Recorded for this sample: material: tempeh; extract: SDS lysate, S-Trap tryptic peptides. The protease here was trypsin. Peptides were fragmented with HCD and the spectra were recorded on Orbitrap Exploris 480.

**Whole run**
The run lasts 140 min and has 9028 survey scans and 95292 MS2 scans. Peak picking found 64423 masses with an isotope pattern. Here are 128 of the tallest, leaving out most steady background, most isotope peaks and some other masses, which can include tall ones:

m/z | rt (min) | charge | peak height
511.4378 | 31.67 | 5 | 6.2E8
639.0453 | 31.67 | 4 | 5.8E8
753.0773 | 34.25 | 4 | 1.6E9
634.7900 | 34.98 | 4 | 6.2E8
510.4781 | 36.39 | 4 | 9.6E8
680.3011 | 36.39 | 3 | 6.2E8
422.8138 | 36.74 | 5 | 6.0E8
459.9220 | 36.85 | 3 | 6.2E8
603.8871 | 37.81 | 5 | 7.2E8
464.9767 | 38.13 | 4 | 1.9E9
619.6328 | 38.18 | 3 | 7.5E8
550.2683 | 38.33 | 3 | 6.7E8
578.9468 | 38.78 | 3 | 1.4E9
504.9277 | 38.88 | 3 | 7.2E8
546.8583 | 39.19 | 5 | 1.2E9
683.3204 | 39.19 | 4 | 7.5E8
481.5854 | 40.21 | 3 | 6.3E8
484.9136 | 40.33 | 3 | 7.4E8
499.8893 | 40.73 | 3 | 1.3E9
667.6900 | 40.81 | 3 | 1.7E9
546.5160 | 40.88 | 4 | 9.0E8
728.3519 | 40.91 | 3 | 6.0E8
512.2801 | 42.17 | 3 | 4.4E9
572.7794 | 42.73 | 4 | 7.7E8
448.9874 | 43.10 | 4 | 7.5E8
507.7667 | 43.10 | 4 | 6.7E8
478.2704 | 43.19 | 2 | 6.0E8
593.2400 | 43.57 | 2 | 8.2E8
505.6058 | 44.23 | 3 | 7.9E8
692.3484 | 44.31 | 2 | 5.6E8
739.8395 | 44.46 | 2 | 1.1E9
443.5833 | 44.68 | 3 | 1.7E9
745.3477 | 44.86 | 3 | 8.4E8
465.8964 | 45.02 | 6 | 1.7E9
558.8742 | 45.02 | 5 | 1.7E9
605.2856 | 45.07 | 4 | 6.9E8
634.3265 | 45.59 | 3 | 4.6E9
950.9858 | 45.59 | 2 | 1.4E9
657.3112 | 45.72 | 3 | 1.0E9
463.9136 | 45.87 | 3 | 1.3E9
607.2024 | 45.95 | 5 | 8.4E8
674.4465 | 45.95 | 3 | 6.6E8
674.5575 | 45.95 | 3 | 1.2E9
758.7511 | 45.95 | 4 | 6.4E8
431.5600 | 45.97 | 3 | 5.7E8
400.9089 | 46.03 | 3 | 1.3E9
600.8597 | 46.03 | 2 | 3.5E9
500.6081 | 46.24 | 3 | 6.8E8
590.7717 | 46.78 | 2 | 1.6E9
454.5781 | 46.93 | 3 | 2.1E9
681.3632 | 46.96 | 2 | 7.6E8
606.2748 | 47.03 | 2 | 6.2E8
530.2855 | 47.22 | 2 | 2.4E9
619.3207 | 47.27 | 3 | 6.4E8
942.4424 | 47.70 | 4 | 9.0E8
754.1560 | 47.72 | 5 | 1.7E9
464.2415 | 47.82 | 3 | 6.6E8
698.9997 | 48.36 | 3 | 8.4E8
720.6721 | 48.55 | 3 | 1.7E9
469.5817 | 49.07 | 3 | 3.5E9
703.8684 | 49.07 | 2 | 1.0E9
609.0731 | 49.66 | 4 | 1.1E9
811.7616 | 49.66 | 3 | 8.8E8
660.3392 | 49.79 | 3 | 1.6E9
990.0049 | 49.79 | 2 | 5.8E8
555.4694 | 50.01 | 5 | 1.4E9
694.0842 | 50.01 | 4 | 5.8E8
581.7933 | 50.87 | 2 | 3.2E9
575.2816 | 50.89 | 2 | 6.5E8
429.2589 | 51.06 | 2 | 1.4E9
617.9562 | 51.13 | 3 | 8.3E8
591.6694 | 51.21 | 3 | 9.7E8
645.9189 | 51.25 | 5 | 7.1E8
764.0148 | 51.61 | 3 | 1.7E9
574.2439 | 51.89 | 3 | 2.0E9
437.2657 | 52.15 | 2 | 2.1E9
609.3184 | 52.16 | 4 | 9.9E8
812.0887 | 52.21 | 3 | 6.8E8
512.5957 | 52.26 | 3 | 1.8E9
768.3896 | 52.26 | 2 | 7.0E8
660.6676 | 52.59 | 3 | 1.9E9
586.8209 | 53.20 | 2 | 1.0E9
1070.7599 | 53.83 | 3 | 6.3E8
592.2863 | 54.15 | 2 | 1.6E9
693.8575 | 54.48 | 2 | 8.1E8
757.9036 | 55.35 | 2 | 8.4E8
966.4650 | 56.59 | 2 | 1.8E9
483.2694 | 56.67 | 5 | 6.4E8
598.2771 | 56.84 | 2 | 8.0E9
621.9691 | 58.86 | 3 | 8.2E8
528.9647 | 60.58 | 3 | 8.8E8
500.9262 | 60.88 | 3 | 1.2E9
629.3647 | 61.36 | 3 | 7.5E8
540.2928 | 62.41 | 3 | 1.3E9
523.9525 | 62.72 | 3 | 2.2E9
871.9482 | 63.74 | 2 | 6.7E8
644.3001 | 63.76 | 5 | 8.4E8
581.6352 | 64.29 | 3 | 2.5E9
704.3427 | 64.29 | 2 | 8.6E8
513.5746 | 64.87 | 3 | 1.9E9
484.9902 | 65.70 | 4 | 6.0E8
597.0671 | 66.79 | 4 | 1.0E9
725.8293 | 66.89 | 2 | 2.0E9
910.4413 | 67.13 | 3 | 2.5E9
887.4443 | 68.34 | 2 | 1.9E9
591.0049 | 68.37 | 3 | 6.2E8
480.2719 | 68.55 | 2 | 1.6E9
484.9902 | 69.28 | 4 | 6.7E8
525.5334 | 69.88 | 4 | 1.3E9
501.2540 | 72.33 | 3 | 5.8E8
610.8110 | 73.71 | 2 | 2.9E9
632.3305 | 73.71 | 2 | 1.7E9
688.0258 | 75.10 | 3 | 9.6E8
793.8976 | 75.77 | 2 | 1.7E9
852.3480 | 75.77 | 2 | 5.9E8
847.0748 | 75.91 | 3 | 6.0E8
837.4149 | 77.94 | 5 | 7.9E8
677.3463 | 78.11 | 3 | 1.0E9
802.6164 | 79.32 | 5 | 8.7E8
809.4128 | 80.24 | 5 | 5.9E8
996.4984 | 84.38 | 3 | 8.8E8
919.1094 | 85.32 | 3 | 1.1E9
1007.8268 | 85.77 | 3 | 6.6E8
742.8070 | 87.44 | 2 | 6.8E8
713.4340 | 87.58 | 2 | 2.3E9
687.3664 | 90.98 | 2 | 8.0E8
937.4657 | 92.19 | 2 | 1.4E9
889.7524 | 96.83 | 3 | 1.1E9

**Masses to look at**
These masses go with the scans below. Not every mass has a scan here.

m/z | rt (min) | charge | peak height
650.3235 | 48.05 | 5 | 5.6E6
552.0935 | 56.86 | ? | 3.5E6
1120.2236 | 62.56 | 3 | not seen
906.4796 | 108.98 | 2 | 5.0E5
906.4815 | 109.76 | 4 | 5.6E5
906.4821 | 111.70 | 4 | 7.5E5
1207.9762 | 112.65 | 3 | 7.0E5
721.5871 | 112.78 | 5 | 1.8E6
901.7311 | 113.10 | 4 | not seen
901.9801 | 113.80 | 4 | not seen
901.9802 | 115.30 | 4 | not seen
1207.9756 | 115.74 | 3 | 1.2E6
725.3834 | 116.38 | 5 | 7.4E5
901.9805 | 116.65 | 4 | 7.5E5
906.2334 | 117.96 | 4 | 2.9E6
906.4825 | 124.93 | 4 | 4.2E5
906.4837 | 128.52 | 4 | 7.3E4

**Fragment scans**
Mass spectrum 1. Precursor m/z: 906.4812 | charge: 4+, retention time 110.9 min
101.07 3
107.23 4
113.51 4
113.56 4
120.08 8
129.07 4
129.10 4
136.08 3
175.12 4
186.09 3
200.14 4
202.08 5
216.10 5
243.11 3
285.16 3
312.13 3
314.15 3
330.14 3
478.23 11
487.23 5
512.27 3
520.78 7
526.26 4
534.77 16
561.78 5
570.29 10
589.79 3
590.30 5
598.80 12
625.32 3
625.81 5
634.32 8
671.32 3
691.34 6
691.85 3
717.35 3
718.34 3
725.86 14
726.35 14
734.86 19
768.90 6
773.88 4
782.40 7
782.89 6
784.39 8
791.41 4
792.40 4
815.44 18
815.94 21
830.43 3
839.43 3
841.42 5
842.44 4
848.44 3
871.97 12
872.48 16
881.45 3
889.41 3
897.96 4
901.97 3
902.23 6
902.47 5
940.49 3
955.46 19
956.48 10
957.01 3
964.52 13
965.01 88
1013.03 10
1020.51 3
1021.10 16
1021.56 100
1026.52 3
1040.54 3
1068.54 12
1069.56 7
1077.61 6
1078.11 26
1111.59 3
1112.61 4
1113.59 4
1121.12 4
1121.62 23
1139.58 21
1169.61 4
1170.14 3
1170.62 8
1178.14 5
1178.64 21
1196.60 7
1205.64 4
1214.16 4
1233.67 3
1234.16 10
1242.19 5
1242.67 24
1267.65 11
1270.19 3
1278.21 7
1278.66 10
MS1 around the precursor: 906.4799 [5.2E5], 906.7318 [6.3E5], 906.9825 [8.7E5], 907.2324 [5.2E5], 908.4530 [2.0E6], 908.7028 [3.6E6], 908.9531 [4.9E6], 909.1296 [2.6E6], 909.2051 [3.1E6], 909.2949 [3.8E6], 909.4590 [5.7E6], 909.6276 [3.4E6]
Possible peptides:
1. TNDRPSIGNLAGANSLLNALPEEVIQQTFN(+0.98)LRR | very weak, 30%
2. TNDRPSIGNLAGANSLLNALPEEVIQ(+0.98)QTFNLRR | very weak, 25%
3. TNDRPSIGNLAGANSLLNALPEEVIQQ(+0.98)TFNLRR | very weak, 20%
4. TNDRPSIGNLAGANSLLN(+0.98)ALPEEVIQQTFNLRR | very weak, 15%
The site of the modification is ambiguous.
Annotated peaks (top candidate):
- 101.07: immonium Q
- 120.08: immonium F
- 129.07: internal-AG
- 175.12: y1
- 186.09: internal-AN
- 202.08: internal-NS
- 216.10: b2
- 243.11: internal-GAN
- 285.16: internal-IGN
- 314.15: internal-AGAN
- 330.14: internal-GANS
- 478.23: b9^2+
- 487.23: b4
- 526.26: b10-17^2+
- 534.77: b10^2+
- 561.78: b11-17^2+
- 570.29: b11^2+
- 589.79: b12-18^2+
- 590.30: b12-17^2+
- 598.80: b12^2+
- 625.32: b13-18^2+
- 625.81: b13-17^2+
- 634.32: b13^2+
- 671.32: b6
- 691.34: b14^2+
- 725.86: b15-18^2+
- 726.35: b15-17^2+
- 734.86: b15^2+
- 782.40: b16-18^2+
- 782.89: b16-17^2+
- 784.39: b7
- 791.41: b16^2+
- 815.94: y13^2+
- 839.43: b17-17^2+
- 841.42: b8
- 872.48: y14^2+
- 901.97: precursor-18^4+
- 902.23: precursor-17^4+
- 902.47: precursor-17^4+ iso1
- 940.49: b19^2+
- 955.46: b9
- 965.01: y16^2+
- 1013.03: y17-17^2+
- 1021.56: y17^2+
- 1068.54: b10
- 1069.56: y18-17^2+
- 1078.11: y18^2+
- 1111.59: a11
- 1112.61: y19-18^2+
- 1121.62: y19^2+
- 1139.58: b11
- 1169.61: y20-18^2+
- 1170.14: y20-17^2+
- 1178.64: y20^2+
- 1196.60: b12
- 1205.64: y21-17^2+
- 1214.16: y21^2+
- 1233.67: y22-18^2+
- 1234.16: y22-17^2+
- 1242.67: y22^2+
- 1267.65: b13
- 1278.21: y23^2+

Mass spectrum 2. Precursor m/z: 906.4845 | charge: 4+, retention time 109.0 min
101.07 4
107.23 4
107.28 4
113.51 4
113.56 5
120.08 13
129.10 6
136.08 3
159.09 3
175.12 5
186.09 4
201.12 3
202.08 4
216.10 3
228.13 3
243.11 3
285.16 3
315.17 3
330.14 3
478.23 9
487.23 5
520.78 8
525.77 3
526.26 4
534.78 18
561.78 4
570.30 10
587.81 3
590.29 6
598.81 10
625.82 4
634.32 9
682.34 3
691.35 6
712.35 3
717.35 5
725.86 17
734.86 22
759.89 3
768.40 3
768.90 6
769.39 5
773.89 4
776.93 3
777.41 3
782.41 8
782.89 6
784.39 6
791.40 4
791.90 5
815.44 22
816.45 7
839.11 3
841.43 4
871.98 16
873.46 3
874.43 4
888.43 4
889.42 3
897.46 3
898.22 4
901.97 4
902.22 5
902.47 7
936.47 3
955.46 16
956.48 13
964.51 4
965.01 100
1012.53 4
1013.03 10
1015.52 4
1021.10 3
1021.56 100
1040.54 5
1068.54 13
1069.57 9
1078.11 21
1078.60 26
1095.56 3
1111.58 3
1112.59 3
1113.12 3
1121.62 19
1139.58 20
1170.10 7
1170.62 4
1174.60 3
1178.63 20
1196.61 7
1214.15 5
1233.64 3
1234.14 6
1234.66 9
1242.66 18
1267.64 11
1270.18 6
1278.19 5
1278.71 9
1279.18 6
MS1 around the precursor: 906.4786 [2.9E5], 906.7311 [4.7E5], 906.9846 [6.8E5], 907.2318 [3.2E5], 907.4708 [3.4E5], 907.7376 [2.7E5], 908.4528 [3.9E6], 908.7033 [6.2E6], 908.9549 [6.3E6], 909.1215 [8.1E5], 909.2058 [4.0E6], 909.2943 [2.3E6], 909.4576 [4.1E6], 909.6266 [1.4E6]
Possible peptides:
1. TNDRPSIGNLAGANSLLN(+0.98)ALPEEVIQQTFNLRR | strong, 95%
Annotated peaks:
- 101.07: immonium Q
- 120.08: immonium F
- 175.12: y1
- 186.09: internal-AN
- 201.12: internal-SI
- 202.08: internal-NS
- 216.10: b2
- 228.13: internal-NL
- 243.11: internal-GAN
- 285.16: internal-IGN
- 315.17: internal-NSL
- 330.14: internal-GANS
- 478.23: b9^2+
- 487.23: b4
- 525.77: b10-18^2+
- 526.26: b10-17^2+
- 534.78: b10^2+
- 561.78: b11-17^2+
- 570.30: b11^2+
- 590.29: b12-17^2+
- 598.81: b12^2+
- 625.82: b13-17^2+
- 634.32: b13^2+
- 682.34: b14-18^2+
- 691.35: b14^2+
- 725.86: b15-18^2+
- 734.86: b15^2+
- 782.89: b16-17^2+
- 784.39: b7
- 791.40: b16^2+
- 791.90: b16^2+ iso1
- 815.44: y13^2+
- 841.43: b8
- 871.98: y14^2+
- 901.97: precursor-18^4+
- 902.22: precursor-17^4+
- 902.47: precursor-17^4+ iso1
- 955.46: b9
- 965.01: y16^2+
- 1013.03: y17-17^2+
- 1021.56: y17^2+
- 1040.54: a10
- 1068.54: b10
- 1078.11: y18^2+
- 1111.58: a11
- 1112.59: a11 iso1
- 1121.62: y19^2+
- 1139.58: b11
- 1178.63: y20^2+
- 1196.61: b12
- 1214.15: y21^2+
- 1234.14: y22-17^2+
- 1242.66: y22^2+
- 1267.64: b13
- 1278.19: y23^2+

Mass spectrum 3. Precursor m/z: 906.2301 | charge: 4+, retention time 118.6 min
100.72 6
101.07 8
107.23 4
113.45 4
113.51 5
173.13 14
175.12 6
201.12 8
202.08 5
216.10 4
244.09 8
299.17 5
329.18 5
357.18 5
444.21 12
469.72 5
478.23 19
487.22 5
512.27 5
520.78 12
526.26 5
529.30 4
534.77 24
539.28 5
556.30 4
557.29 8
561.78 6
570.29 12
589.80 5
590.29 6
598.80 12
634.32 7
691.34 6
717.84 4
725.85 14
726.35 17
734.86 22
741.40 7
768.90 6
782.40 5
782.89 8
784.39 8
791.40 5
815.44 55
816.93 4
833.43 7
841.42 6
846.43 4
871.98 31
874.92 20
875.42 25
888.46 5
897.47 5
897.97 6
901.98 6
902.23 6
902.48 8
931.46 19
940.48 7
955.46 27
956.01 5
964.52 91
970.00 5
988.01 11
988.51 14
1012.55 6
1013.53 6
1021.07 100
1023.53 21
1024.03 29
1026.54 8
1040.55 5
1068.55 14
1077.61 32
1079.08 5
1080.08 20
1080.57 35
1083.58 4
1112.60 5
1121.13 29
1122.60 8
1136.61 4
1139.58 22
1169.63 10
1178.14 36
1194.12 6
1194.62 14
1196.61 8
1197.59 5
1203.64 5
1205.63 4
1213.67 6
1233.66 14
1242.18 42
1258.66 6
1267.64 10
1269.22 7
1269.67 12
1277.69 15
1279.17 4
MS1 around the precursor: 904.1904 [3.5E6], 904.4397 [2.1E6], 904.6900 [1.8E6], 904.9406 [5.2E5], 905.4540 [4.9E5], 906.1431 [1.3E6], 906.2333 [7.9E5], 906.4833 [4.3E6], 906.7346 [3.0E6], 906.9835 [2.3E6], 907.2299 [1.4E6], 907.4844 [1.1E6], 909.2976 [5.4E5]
Compared with scan 2, this peptide measures about 1.02 Da lighter. The peaks in common include scan 2's b13, b13^2+, b14^2+, b15^2+, b16^2+, y1, y13^2+ and y14^2+. Moved by the same mass, divided by the ion's charge: scan 2's y16^2+ to 964.52, y17^2+ to 1021.07, y18^2+ to 1077.61, y19^2+ to 1121.13, y20^2+ to 1178.14.
Possible peptides:
1. TNDRPSIGNLAGANSLLNALPEEVIQQTFNLRR | very strong, 99%
Annotated peaks:
- 101.07: immonium Q
- 173.13: internal-SI-28
- 175.12: y1
- 201.12: internal-SI
- 202.08: internal-NS
- 216.10: b2
- 299.17: internal-NLA
- 469.72: b9-17^2+
- 478.23: b9^2+
- 487.22: b4
- 534.77: b10^2+
- 561.78: b11-17^2+
- 570.29: b11^2+
- 589.80: b12-18^2+
- 590.29: b12-17^2+
- 598.80: b12^2+
- 634.32: b13^2+
- 691.34: b14^2+
- 725.85: b15-18^2+
- 726.35: b15-17^2+
- 734.86: b15^2+
- 782.40: b16-18^2+
- 782.89: b16-17^2+
- 784.39: b7
- 791.40: b16^2+
- 815.44: y13^2+
- 841.42: b8
- 871.98: y14^2+
- 901.98: precursor-17^4+
- 902.23: precursor-17^4+ iso1
- 940.48: b19^2+
- 955.46: b9
- 956.01: y16-17^2+
- 964.52: y16^2+
- 988.01: b20-18^2+
- 988.51: b20-17^2+
- 1012.55: y17-17^2+
- 1021.07: y17^2+
- 1040.55: a10
- 1068.55: b10
- 1077.61: y18^2+
- 1112.60: y19-17^2+
- 1121.13: y19^2+
- 1139.58: b11
- 1169.63: y20-17^2+
- 1178.14: y20^2+
- 1196.61: b12
- 1213.67: y21^2+
- 1233.66: y22-17^2+
- 1242.18: y22^2+
- 1267.64: b13
- 1277.69: y23^2+

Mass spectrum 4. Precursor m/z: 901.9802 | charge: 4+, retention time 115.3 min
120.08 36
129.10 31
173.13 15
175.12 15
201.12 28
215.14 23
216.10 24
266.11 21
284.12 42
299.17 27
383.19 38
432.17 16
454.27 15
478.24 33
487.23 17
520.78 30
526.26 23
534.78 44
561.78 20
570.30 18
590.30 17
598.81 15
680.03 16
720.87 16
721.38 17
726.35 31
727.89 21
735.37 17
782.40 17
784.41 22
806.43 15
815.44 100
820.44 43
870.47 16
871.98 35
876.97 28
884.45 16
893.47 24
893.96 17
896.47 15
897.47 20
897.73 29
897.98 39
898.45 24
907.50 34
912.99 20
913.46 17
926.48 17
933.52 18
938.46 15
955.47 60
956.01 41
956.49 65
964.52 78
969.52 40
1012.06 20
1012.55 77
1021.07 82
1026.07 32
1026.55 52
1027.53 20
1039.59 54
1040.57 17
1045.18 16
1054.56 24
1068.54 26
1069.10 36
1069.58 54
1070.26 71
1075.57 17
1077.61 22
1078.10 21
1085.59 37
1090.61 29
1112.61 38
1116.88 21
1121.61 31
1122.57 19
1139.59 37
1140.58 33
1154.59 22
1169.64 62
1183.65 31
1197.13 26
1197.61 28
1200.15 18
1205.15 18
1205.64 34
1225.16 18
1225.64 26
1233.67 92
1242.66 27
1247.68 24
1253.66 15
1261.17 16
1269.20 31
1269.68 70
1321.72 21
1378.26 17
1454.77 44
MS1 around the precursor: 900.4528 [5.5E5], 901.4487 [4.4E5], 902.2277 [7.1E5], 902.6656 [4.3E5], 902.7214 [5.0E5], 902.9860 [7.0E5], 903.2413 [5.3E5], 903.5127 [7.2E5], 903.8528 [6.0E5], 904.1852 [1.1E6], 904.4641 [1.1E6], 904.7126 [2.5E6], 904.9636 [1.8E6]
Possible peptides: none found

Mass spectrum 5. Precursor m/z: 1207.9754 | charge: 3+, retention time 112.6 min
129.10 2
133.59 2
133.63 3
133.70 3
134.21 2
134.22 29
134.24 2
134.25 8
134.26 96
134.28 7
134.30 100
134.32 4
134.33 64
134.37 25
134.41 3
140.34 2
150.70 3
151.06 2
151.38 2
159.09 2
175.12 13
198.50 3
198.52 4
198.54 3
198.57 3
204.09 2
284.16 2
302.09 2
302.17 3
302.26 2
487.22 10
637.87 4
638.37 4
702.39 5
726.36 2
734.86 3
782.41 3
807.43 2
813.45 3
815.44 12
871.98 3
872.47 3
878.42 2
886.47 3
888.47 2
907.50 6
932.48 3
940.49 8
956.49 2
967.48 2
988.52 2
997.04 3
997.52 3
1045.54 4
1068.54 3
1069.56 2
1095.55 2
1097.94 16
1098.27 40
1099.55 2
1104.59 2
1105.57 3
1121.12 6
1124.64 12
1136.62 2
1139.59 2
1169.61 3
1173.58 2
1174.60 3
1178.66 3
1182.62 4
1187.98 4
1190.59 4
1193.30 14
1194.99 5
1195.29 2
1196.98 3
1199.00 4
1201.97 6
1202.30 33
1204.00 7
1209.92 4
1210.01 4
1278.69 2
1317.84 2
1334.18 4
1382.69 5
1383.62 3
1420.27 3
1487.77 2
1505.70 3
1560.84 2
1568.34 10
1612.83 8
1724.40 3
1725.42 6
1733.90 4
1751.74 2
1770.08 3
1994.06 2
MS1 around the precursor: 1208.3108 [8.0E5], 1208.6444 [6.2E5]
Same neutral mass as scan 3, in a different charge state, but 6 min earlier. The peaks in common include scan 3's b10, b11, b15^2+, b19^2+, y1, y13^2+, y14^2+ and y19^2+.
Possible peptides:
1. TNDRPSIGNLAGANSLLNALPEEVIQQTFNLRR | strong, 90%
Annotated peaks:
- 175.12: y1
- 487.22: b4
- 637.87: y10^2+
- 638.37: y10^2+ iso1
- 702.39: y11^2+
- 734.86: b15^2+
- 782.41: b16-18^2+
- 815.44: y13^2+
- 871.98: y14^2+
- 907.50: y15^2+
- 940.49: b19^2+
- 988.52: b20-17^2+
- 997.04: b20^2+
- 1045.54: b21^2+
- 1068.54: b10
- 1097.94: y30^3+
- 1098.27: y30^3+ iso1
- 1121.12: y19^2+
- 1139.59: b11
- 1169.61: y20-17^2+
- 1174.60: b23^2+
- 1201.97: precursor-18^3+
- 1202.30: precursor-17^3+
- 1568.34: y29^2+
- 1612.83: y13-17
- 1724.40: b32^2+

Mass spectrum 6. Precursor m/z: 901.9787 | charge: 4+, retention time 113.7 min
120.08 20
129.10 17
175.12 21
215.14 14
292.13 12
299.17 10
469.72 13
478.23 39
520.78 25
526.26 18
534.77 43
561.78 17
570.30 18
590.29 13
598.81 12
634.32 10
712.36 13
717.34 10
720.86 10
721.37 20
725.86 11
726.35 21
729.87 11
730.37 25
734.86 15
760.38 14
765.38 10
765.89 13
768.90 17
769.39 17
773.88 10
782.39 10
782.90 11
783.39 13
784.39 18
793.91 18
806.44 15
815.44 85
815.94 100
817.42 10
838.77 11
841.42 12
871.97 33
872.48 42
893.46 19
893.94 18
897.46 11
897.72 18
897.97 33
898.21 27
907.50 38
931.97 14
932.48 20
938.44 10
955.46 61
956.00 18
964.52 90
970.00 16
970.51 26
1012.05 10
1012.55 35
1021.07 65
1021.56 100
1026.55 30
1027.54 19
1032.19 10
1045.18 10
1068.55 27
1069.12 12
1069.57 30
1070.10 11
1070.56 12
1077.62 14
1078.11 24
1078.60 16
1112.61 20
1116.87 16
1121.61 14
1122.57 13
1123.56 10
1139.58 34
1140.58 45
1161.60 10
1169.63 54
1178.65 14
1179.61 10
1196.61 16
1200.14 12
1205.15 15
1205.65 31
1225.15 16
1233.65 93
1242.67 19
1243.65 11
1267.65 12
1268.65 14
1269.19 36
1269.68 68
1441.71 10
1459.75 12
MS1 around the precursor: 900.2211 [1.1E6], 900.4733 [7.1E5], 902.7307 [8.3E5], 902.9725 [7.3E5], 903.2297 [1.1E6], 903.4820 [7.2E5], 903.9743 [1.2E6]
Possible peptides:
1. TNDRPSIGNLAGAN(-17.03)SLLNALPEEVIQQTFNLRR | very weak, 30%
Annotated peaks:
- 120.08: immonium F
- 175.12: y1
- 469.72: b9-17^2+
- 478.23: b9^2+
- 526.26: b10-17^2+
- 534.77: b10^2+
- 561.78: b11-17^2+
- 570.30: b11^2+
- 590.29: b12-17^2+
- 598.81: b12^2+
- 634.32: b13^2+
- 717.34: b15-18^2+
- 726.35: b15^2+
- 773.88: b16-18^2+
- 782.90: b16^2+
- 784.39: b7
- 806.44: y13-18^2+
- 815.44: y13^2+
- 815.94: y13^2+ iso1
- 841.42: b8
- 871.97: y14^2+
- 872.48: y14^2+ iso1
- 897.46: precursor-18^4+
- 897.72: precursor-17^4+
- 897.97: precursor-17^4+ iso1
- 898.21: precursor-17^4+ iso2
- 907.50: y15^2+
- 931.97: b19^2+
- 938.44: b9-17
- 955.46: b9
- 956.00: y16-17^2+
- 964.52: y16^2+
- 1012.05: y17-18^2+
- 1012.55: y17-17^2+
- 1021.07: y17^2+
- 1021.56: y17^2+ iso1
- 1068.55: b10
- 1077.62: y18^2+
- 1112.61: y19-17^2+
- 1122.57: b11-17
- 1139.58: b11
- 1140.58: b11 iso1
- 1169.63: y20^2+
- 1196.61: b12
- 1205.15: y21^2+
- 1205.65: y21^2+ iso1
- 1225.15: y22-17^2+
- 1233.65: y22^2+
- 1267.65: b13
- 1268.65: b13 iso1
- 1269.19: y23^2+

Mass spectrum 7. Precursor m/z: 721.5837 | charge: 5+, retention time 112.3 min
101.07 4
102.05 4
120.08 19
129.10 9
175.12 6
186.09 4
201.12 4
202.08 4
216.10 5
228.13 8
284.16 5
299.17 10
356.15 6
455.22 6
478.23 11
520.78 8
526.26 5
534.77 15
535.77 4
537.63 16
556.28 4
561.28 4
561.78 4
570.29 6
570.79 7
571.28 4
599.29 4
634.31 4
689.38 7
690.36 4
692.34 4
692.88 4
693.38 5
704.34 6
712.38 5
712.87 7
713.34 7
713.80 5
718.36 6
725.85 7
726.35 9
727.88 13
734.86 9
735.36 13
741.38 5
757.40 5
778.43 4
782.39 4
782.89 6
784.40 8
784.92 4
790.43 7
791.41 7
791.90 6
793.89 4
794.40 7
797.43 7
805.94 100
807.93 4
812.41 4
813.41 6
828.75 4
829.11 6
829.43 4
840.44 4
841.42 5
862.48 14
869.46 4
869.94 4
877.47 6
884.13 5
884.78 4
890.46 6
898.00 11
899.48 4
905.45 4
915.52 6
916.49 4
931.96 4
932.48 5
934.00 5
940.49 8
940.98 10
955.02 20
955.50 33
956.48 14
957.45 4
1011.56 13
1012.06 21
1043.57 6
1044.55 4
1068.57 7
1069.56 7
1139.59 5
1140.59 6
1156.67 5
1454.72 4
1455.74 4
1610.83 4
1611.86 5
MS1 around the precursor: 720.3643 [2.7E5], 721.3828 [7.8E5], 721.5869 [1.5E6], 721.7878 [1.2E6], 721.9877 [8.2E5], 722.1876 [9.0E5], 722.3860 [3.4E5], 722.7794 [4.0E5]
Possible peptides:
1. TNDRPSIGNLAGANSLLNALPEEVIQQT(-18.01)FNLRR | very weak, 30%
Annotated peaks:
- 101.07: immonium Q
- 102.05: immonium E
- 120.08: immonium F
- 175.12: y1
- 216.10: b2
- 299.17: internal-NLA
- 356.15: internal-PEE
- 455.22: internal-PEEV
- 478.23: b9^2+
- 526.26: b10-17^2+
- 534.77: b10^2+
- 561.28: b11-18^2+
- 561.78: b11-17^2+
- 570.29: b11^2+
- 570.79: b11^2+ iso1
- 634.31: b13^2+
- 693.38: y11^2+
- 725.85: b15-18^2+
- 726.35: b15-17^2+
- 734.86: b15^2+
- 735.36: b15^2+ iso1
- 782.39: b16-18^2+
- 782.89: b16-17^2+
- 784.40: b7
- 791.41: b16^2+
- 797.43: y13-18^2+
- 841.42: b8
- 899.48: y7-17
- 931.96: b19-17^2+
- 940.49: b19^2+
- 955.50: y16^2+
- 1012.06: y17^2+
- 1044.55: y8
- 1139.59: b11
- 1140.59: b11 iso1
- 1611.86: y13

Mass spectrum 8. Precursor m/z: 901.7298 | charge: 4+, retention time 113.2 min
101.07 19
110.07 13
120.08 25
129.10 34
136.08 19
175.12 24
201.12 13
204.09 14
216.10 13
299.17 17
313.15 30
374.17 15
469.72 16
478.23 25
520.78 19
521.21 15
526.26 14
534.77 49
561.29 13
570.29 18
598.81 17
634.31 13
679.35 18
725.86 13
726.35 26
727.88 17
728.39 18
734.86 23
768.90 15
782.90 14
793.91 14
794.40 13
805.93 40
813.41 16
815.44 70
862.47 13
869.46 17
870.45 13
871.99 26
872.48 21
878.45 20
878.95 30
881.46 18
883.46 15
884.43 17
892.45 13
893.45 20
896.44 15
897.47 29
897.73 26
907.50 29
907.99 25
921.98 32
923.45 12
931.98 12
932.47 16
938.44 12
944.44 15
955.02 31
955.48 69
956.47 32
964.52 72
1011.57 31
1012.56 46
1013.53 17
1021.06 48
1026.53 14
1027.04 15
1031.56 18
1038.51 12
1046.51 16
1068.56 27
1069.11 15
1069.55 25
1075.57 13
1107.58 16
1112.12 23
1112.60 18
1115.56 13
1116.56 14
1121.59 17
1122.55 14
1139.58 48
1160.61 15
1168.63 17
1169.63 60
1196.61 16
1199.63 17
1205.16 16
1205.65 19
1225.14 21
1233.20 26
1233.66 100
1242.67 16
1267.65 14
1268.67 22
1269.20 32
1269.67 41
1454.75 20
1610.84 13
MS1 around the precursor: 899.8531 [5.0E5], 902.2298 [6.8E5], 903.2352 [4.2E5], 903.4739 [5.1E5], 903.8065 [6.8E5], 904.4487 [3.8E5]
Possible peptides:
1. TNDRPSIGNLAGANS(-18.01)LLNALPEEVIQQTFNLRR | weak, 40%
Annotated peaks:
- 101.07: immonium Q
- 120.08: immonium F
- 175.12: y1
- 216.10: b2
- 299.17: internal-NLA
- 469.72: b9-17^2+
- 478.23: b9^2+
- 526.26: b10-17^2+
- 534.77: b10^2+
- 561.29: b11-18^2+
- 570.29: b11^2+
- 598.81: b12^2+
- 725.86: b15^2+
- 815.44: y13^2+
- 871.99: y14^2+
- 897.47: precursor-17^4+
- 897.73: precursor-17^4+ iso1
- 907.50: y15^2+
- 938.44: b9-17
- 964.52: y16^2+
- 1012.56: y17-17^2+
- 1021.06: y17^2+
- 1068.56: b10
- 1069.11: y18-17^2+
- 1112.12: y19^2+
- 1122.55: b11-17
- 1139.58: b11
- 1160.61: y20-17^2+
- 1196.61: b12
- 1267.65: b13
- 1268.67: y23^2+

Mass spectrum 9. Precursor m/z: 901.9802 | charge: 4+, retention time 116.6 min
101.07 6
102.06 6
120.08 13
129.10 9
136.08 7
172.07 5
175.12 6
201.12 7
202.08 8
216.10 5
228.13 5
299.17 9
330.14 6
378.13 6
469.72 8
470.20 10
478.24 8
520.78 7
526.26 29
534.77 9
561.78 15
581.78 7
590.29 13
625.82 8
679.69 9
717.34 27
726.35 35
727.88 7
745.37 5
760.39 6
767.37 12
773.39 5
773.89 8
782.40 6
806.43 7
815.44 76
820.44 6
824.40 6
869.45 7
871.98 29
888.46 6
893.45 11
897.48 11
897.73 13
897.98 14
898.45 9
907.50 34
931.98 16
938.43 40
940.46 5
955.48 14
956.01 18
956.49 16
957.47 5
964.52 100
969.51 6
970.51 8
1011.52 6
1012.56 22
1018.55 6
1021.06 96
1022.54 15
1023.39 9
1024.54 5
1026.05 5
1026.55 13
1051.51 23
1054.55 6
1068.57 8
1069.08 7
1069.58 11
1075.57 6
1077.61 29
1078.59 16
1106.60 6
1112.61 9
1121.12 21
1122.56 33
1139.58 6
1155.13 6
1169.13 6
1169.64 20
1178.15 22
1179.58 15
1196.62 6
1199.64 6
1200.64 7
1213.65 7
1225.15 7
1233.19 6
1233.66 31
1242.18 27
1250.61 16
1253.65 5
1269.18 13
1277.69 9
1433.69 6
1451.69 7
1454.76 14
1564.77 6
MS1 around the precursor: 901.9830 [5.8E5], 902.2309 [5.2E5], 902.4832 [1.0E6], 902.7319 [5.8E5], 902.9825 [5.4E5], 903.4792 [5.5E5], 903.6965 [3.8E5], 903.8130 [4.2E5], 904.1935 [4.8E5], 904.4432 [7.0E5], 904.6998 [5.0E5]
Possible peptides: not identified

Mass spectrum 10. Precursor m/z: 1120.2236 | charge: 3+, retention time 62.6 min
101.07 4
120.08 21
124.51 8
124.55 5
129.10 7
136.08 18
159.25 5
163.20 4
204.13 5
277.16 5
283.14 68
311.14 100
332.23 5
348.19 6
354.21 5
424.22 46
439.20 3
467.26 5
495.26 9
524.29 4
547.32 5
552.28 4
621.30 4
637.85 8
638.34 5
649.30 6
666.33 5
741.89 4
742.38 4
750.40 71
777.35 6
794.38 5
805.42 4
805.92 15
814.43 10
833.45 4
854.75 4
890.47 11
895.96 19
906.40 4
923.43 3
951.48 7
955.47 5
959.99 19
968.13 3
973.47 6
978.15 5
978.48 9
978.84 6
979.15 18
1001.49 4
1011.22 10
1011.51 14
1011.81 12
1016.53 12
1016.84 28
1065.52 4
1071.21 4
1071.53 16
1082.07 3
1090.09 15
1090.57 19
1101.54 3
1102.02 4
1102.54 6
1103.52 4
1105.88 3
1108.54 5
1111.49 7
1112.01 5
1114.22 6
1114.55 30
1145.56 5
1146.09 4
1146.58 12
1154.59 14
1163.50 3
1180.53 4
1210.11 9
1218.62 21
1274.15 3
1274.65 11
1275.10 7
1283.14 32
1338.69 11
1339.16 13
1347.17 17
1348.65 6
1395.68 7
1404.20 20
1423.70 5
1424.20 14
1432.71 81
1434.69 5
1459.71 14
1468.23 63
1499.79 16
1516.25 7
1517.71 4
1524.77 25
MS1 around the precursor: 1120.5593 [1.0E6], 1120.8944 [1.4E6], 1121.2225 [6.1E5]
Possible peptides:
1. FYLAGNQEQEFLQYQPQKQQGGTQSQKGK | very strong, 99%
Annotated peaks:
- 101.07: immonium Q
- 120.08: immonium F
- 129.10: y1-18
- 136.08: immonium Y
- 204.13: y2
- 277.16: internal-YL
- 283.14: a2
- 311.14: b2
- 332.23: y3
- 348.19: internal-YLA
- 354.21: internal-PQK
- 424.22: b3
- 495.26: b4
- 524.29: a5
- 547.32: y5
- 552.28: b5
- 637.85: y12^2+
- 649.30: b6-17
- 666.33: b6
- 741.89: y14-17^2+
- 750.40: y14^2+
- 777.35: b7-17
- 794.38: b7
- 805.42: y15-18^2+
- 805.92: y15-17^2+
- 814.43: y15^2+
- 833.45: y8
- 890.47: y9
- 895.96: y16^2+
- 906.40: b8-17
- 923.43: b8
- 951.48: y17-17^2+
- 959.99: y17^2+
- 979.15: y26^3+
- 1001.49: y10-17
- 1016.53: y18^2+
- 1016.84: y27^3+
- 1114.22: precursor-18^3+
- 1114.55: precursor-17^3+
- 1146.09: y20-17^2+
- 1146.58: y11
- 1154.59: y20^2+
- 1163.50: b10-17
- 1180.53: b10
- 1210.11: y21-17^2+
- 1218.62: y21^2+
- 1274.15: y22-18^2+
- 1283.14: y22^2+
- 1347.17: y23^2+
- 1395.68: y24-17^2+
- 1404.20: y24^2+
- 1423.70: y25-18^2+
- 1424.20: y25-17^2+
- 1432.71: y25^2+
- 1459.71: y26-17^2+
- 1468.23: y26^2+
- 1499.79: y14
- 1516.25: y27-17^2+
- 1524.77: y27^2+

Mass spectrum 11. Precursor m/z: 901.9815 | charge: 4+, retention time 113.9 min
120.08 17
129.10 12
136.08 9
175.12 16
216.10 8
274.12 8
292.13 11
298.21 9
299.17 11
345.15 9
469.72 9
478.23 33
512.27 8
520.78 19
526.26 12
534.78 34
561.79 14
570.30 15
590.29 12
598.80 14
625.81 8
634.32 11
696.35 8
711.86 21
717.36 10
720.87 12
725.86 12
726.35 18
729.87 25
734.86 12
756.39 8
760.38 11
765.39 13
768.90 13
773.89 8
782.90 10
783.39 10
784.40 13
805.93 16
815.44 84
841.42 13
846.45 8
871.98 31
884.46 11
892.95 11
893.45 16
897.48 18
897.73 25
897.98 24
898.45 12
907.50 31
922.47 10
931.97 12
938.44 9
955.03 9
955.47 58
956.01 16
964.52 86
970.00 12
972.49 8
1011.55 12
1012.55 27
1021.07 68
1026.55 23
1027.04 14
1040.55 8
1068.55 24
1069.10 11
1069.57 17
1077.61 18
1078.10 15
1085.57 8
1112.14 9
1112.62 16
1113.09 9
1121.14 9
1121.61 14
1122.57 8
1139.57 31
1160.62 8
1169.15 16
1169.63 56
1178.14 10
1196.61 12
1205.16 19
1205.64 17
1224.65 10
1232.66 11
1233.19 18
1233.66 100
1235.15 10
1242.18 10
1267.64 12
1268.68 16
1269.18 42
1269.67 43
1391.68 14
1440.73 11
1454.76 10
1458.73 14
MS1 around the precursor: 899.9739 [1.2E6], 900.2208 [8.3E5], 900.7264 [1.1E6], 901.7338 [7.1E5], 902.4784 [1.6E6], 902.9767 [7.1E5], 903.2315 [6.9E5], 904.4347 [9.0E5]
Compared with scan 3, the neutral mass is about 16.99 Da lighter. Shared peaks include scan 3's b13^2+, y1, y13^2+, y14^2+, y16^2+, y17^2+, y18^2+ and y19^2+. Shifted by that mass, divided by the ion's charge: scan 3's b15^2+ to 726.35, b16^2+ to 782.90, b19^2+ to 931.97, y20^2+ to 1169.63, y21^2+ to 1205.16.
Possible peptides:
1. TNDRPSIGNLAGAN(-17.03)SLLNALPEEVIQQTFNLRR | weak, 55%
2. TNDRPSIGNLAGANSLLN(-17.03)ALPEEVIQQTFNLRR | very weak, 25%
The site of the modification is ambiguous.
Annotated peaks (top candidate):
- 120.08: immonium F
- 175.12: y1
- 216.10: b2
- 299.17: internal-NLA
- 469.72: b9-17^2+
- 478.23: b9^2+
- 526.26: b10-17^2+
- 534.78: b10^2+
- 561.79: b11-17^2+
- 570.30: b11^2+
- 590.29: b12-17^2+
- 598.80: b12^2+
- 625.81: b13-17^2+
- 634.32: b13^2+
- 726.35: b15^2+
- 773.89: b16-18^2+
- 782.90: b16^2+
- 784.40: b7
- 815.44: y13^2+
- 841.42: b8
- 846.45: y23^3+
- 871.98: y14^2+
- 897.48: precursor-18^4+
- 897.73: precursor-17^4+
- 897.98: precursor-17^4+ iso1
- 907.50: y15^2+
- 931.97: b19^2+
- 938.44: b9-17
- 955.47: b9
- 956.01: y16-17^2+
- 964.52: y16^2+
- 1012.55: y17-17^2+
- 1021.07: y17^2+
- 1040.55: a10
- 1068.55: b10
- 1069.10: y18-17^2+
- 1077.61: y18^2+
- 1112.62: y19-17^2+
- 1121.14: y19^2+
- 1122.57: b11-17
- 1139.57: b11
- 1160.62: y20-18^2+
- 1169.63: y20^2+
- 1196.61: b12
- 1205.16: y21^2+
- 1224.65: y22-18^2+
- 1233.66: y22^2+
- 1267.64: b13
- 1269.18: y23^2+
- 1391.68: b27-17^2+

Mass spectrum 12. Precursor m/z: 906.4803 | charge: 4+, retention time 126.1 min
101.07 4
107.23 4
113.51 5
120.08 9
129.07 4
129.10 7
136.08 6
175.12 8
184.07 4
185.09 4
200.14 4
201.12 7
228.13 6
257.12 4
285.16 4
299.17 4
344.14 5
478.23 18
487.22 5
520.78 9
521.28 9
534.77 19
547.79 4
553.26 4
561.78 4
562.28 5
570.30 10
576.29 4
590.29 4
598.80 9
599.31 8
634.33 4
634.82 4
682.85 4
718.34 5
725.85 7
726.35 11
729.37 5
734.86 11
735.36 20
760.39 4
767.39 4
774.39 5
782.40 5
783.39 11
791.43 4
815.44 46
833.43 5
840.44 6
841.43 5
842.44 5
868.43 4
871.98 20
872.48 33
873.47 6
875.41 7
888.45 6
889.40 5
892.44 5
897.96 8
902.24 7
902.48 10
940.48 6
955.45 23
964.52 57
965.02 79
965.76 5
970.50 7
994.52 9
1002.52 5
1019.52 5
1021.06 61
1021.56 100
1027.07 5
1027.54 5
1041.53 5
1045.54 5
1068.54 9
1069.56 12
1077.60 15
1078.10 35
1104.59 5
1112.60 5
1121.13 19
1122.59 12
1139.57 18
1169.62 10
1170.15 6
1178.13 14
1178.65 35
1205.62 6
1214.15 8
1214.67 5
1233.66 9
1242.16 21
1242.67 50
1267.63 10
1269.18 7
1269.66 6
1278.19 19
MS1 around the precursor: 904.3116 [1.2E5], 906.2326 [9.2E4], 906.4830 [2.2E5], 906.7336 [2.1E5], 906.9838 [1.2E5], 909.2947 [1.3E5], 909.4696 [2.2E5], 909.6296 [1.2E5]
Same precursor as scan 2, but 17 min later. A modification may sit on another residue here, which would move the fragments between the two sites. Shared peaks include that scan's b13^2+, y1, y13^2+, y14^2+, y20^2+, y21^2+, y22^2+ and y23^2+.
Possible peptides:
1. TNDRPSIGNLAGAN(+0.98)SLLNALPEEVIQQTFNLRR | strong, 85%
Annotated peaks:
- 101.07: immonium Q
- 120.08: immonium F
- 129.07: internal-AG
- 175.12: y1
- 200.14: internal-NL-28
- 201.12: internal-SI
- 228.13: internal-NL
- 257.12: internal-QQ
- 285.16: internal-IGN
- 299.17: internal-NLA
- 478.23: b9^2+
- 487.22: b4
- 534.77: b10^2+
- 561.78: b11-17^2+
- 562.28: b11-17^2+ iso1
- 570.30: b11^2+
- 590.29: b12-17^2+
- 598.80: b12^2+
- 634.33: b13^2+
- 726.35: b15-18^2+
- 735.36: b15^2+
- 783.39: b16-17^2+
- 815.44: y13^2+
- 841.43: b8
- 842.44: b8 iso1
- 871.98: y14^2+
- 872.48: y14^2+ iso1
- 902.24: precursor-17^4+
- 955.45: b9
- 964.52: y16^2+
- 965.02: y16^2+ iso1
- 1021.06: y17^2+
- 1021.56: y17^2+ iso1
- 1045.54: y8-17
- 1068.54: b10
- 1077.60: y18^2+
- 1078.10: y18^2+ iso1
- 1112.60: y19-17^2+
- 1121.13: y19^2+
- 1139.57: b11
- 1169.62: y20-18^2+
- 1178.65: y20^2+
- 1205.62: y21-17^2+
- 1214.15: y21^2+
- 1233.66: y22-18^2+
- 1242.67: y22^2+
- 1267.63: b13
- 1269.18: y23-18^2+
- 1269.66: y23-17^2+
- 1278.19: y23^2+

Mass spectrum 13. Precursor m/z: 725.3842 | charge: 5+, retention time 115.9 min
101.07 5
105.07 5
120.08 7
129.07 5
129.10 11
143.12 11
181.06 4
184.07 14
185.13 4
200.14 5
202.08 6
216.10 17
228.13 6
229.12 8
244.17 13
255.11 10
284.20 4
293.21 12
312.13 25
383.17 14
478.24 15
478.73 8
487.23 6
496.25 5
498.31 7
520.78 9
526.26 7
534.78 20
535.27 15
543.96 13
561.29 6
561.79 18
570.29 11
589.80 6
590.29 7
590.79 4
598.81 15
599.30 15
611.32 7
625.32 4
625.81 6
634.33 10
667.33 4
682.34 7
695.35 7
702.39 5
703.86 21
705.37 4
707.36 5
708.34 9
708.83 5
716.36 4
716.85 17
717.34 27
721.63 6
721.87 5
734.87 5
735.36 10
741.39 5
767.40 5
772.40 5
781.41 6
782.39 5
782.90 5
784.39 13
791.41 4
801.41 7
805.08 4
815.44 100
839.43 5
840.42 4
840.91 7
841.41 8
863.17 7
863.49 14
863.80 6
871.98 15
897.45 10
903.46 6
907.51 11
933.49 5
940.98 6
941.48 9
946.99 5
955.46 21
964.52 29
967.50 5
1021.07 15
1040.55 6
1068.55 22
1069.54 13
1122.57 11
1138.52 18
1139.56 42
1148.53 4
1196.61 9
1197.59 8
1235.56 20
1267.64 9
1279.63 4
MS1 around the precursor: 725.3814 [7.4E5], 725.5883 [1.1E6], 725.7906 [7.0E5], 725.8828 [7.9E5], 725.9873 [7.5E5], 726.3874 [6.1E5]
Same neutral mass as scan 12, in a different charge state, but 10 min earlier. Recurring here: that scan's b12^2+, b13, b13^2+, b15^2+, y13^2+, y14^2+, y16^2+ and y17^2+.
Possible peptides:
1. TNDRPSIGNLAGAN(+0.98)SLLNALPEEVIQQTFNLRR | moderate, 80%
2. TNDRPSIGNLAGANSLLNALPEEVIQQTFNLRR via the M+1 peak | very weak, 10%
The extra dalton could be deamidation or an isotope peak.
Annotated peaks (top candidate):
- 101.07: immonium Q
- 120.08: immonium F
- 129.07: internal-AG
- 185.13: internal-LA
- 200.14: internal-NL-28
- 216.10: b2
- 228.13: internal-NL
- 229.12: internal-EV
- 478.24: b9^2+
- 487.23: b4
- 526.26: b10-17^2+
- 534.78: b10^2+
- 543.96: y13^3+
- 561.29: b11-18^2+
- 561.79: b11-17^2+
- 570.29: b11^2+
- 589.80: b12-18^2+
- 590.29: b12-17^2+
- 598.81: b12^2+
- 625.32: b13-18^2+
- 625.81: b13-17^2+
- 634.33: b13^2+
- 702.39: y11^2+
- 735.36: b15^2+
- 782.90: b16-18^2+
- 784.39: b7
- 815.44: y13^2+
- 839.43: b17-18^2+
- 841.41: b8
- 871.98: y14^2+
- 907.51: y15^2+
- 940.98: b19^2+
- 941.48: b19^2+ iso1
- 955.46: b9
- 964.52: y16^2+
- 1021.07: y17^2+
- 1040.55: a10
- 1068.55: b10
- 1122.57: b11-17
- 1139.56: b11
- 1196.61: b12
- 1267.64: b13

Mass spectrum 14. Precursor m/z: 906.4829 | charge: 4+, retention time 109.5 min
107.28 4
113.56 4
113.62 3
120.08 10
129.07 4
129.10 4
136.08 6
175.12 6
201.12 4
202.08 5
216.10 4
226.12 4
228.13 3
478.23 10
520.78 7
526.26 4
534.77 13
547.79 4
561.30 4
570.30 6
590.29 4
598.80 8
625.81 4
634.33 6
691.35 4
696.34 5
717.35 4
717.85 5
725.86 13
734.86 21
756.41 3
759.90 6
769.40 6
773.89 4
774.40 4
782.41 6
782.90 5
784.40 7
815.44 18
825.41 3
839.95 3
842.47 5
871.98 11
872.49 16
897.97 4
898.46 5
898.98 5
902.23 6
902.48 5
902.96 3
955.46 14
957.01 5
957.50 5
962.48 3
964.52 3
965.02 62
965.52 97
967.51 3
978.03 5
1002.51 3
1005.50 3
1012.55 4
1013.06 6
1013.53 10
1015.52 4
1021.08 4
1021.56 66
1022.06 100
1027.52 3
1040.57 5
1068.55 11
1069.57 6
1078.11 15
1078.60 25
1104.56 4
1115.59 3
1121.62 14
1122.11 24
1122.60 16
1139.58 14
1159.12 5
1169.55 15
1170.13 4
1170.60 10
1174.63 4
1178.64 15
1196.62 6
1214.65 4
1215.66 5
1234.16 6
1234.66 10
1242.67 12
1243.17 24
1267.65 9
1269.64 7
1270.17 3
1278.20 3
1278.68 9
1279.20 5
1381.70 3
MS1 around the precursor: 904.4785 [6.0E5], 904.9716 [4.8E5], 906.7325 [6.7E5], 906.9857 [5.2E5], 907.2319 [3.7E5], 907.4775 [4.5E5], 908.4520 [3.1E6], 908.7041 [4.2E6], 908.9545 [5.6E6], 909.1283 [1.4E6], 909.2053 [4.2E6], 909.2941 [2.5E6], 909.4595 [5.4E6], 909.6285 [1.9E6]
The same precursor as scan 2. Shared peaks include that scan's y14^2+, y16^2+, y17^2+, y18^2+, y19^2+, y20^2+, y22^2+ and y23^2+.
Possible peptides:
1. TNDRPSIGNLAGANSLLN(+0.98)ALPEEVIQQTFNLRR | moderate, 75%
Annotated peaks:
- 120.08: immonium F
- 129.07: internal-AG
- 175.12: y1
- 201.12: internal-SI
- 202.08: internal-NS
- 216.10: b2
- 228.13: internal-NL
- 478.23: b9^2+
- 526.26: b10-17^2+
- 534.77: b10^2+
- 561.30: b11-18^2+
- 570.30: b11^2+
- 590.29: b12-17^2+
- 598.80: b12^2+
- 625.81: b13-17^2+
- 634.33: b13^2+
- 691.35: b14^2+
- 725.86: b15-18^2+
- 734.86: b15^2+
- 782.41: b16-18^2+
- 782.90: b16-17^2+
- 784.40: b7
- 815.44: y13^2+
- 871.98: y14^2+
- 898.98: y15-17^2+
- 902.23: precursor-17^4+
- 902.48: precursor-17^4+ iso1
- 955.46: b9
- 965.02: y16^2+
- 965.52: y16^2+ iso1
- 1012.55: y17-18^2+
- 1013.06: y17-17^2+
- 1021.56: y17^2+
- 1022.06: y17^2+ iso1
- 1068.55: b10
- 1069.57: y18-17^2+
- 1078.11: y18^2+
- 1121.62: y19^2+
- 1122.11: y19^2+ iso1
- 1139.58: b11
- 1170.13: y20-17^2+
- 1174.63: y32^3+
- 1178.64: y20^2+
- 1196.62: b12
- 1234.16: y22-17^2+
- 1234.66: y22-17^2+ iso1
- 1242.67: y22^2+
- 1243.17: y22^2+ iso1
- 1267.65: b13
- 1278.20: y23^2+
- 1381.70: b14

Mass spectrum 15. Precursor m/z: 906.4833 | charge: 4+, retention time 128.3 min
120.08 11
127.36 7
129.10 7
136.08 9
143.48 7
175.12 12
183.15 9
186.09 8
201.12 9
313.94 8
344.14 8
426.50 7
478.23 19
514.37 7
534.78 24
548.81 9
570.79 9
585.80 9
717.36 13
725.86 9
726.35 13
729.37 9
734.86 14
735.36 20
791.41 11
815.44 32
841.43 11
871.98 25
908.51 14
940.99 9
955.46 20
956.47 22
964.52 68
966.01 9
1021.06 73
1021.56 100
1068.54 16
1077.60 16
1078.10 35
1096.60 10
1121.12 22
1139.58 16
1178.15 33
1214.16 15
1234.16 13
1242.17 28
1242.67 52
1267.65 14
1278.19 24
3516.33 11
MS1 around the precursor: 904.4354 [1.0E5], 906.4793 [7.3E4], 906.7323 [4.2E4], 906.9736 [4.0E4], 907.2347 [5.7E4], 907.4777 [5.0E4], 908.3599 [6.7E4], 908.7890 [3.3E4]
Possible peptides:
1. TNDRPSIGNLAGANSLLNALPEEVIQQTFNLRR via the M+1 peak | moderate, 65%
2. TNDRPSIGNLAGAN(+0.98)SLLNALPEEVIQQTFNLRR | very weak, 20%
The extra dalton could be deamidation or an isotope peak.
Annotated peaks (top candidate):
- 120.08: immonium F
- 175.12: y1
- 186.09: internal-AN
- 201.12: internal-SI
- 478.23: b9^2+
- 534.78: b10^2+
- 725.86: b15-18^2+
- 726.35: b15-17^2+
- 734.86: b15^2+
- 735.36: b15^2+ iso1
- 791.41: b16^2+
- 815.44: y13^2+
- 871.98: y14^2+
- 955.46: b9
- 956.47: b9 iso1
- 964.52: y16^2+
- 1021.06: y17^2+
- 1021.56: y17^2+ iso1
- 1068.54: b10
- 1077.60: y18^2+
- 1078.10: y18^2+ iso1
- 1121.12: y19^2+
- 1139.58: b11
- 1178.15: y20^2+
- 1242.17: y22^2+
- 1242.67: y22^2+ iso1
- 1267.65: b13

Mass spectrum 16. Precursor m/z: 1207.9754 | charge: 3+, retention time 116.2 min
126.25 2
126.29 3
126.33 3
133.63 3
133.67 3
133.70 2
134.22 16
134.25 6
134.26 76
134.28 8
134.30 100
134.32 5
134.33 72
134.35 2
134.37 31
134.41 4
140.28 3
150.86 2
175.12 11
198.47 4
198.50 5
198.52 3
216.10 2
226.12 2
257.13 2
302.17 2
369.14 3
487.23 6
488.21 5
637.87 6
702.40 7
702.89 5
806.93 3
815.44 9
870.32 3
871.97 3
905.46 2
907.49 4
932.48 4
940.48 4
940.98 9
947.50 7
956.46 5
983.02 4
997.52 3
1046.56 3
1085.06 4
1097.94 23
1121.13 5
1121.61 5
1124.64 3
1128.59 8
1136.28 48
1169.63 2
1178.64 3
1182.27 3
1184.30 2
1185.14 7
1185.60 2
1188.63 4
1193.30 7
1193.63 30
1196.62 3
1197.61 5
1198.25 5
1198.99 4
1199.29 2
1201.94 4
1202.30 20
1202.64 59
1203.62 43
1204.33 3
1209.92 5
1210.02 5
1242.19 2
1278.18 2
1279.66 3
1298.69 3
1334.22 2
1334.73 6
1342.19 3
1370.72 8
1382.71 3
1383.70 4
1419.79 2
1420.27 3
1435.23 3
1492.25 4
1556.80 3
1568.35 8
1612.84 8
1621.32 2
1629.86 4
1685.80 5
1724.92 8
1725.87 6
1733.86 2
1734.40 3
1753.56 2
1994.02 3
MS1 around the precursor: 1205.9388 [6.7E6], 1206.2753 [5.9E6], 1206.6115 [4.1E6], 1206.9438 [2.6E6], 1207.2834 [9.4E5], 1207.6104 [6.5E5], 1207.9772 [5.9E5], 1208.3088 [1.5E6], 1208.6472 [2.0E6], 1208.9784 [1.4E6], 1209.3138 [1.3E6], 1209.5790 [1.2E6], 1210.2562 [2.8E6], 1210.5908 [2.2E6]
The same precursor as scan 5, but 4 min later. The peaks in common include that scan's y10^2+, y11^2+, y13^2+, y14^2+, y15^2+, y19^2+, y29^2+ and y30^3+.
Possible peptides:
1. TNDRPSIGNLAGANSLLNALPEEVIQQTFNLRR | strong, 90%
Annotated peaks:
- 175.12: y1
- 216.10: b2
- 487.23: b4
- 637.87: y10^2+
- 702.40: y11^2+
- 806.93: y13-17^2+
- 815.44: y13^2+
- 871.97: y14^2+
- 907.49: y15^2+
- 940.48: b19^2+
- 940.98: b19^2+ iso1
- 1097.94: y30^3+
- 1121.13: y19^2+
- 1136.28: y31^3+
- 1169.63: y20-17^2+
- 1196.62: b12
- 1202.30: precursor-17^3+
- 1202.64: precursor-17^3+ iso1
- 1242.19: y22^2+
- 1334.22: y24^2+
- 1334.73: y24^2+ iso1
- 1419.79: y26^2+
- 1568.35: y29^2+
- 1612.84: y13-17
- 1629.86: y13
- 1724.92: y14-18

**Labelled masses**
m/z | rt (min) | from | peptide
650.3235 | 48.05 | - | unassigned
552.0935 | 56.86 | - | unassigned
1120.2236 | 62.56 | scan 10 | FYLAGNQEQEFLQYQPQKQQGGTQSQKGK
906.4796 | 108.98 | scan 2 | TNDRPSIGNLAGANSLLN(+0.98)ALPEEVIQQTFNLRR
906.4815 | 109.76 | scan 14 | TNDRPSIGNLAGANSLLN(+0.98)ALPEEVIQQTFNLRR (uncertain)
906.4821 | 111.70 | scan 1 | TNDRPSIGNLAGANSLLNALPEEVIQQTFN(+0.98)LRR (site uncertain)
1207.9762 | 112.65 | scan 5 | TNDRPSIGNLAGANSLLNALPEEVIQQTFNLRR
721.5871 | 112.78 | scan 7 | TNDRPSIGNLAGANSLLNALPEEVIQQT(-18.01)FNLRR (only a guess)
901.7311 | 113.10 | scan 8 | TNDRPSIGNLAGANS(-18.01)LLNALPEEVIQQTFNLRR (only a guess)
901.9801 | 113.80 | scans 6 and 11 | TNDRPSIGNLAGAN(-17.03)SLLNALPEEVIQQTFNLRR (site uncertain)
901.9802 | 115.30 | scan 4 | unassigned
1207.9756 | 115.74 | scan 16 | TNDRPSIGNLAGANSLLNALPEEVIQQTFNLRR
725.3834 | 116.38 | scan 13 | TNDRPSIGNLAGAN(+0.98)SLLNALPEEVIQQTFNLRR (uncertain)
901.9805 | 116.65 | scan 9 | unassigned
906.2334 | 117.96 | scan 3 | TNDRPSIGNLAGANSLLNALPEEVIQQTFNLRR
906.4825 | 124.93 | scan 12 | TNDRPSIGNLAGAN(+0.98)SLLNALPEEVIQQTFNLRR
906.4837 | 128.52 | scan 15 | TNDRPSIGNLAGANSLLNALPEEVIQQTFNLRR via the M+1 peak (uncertain)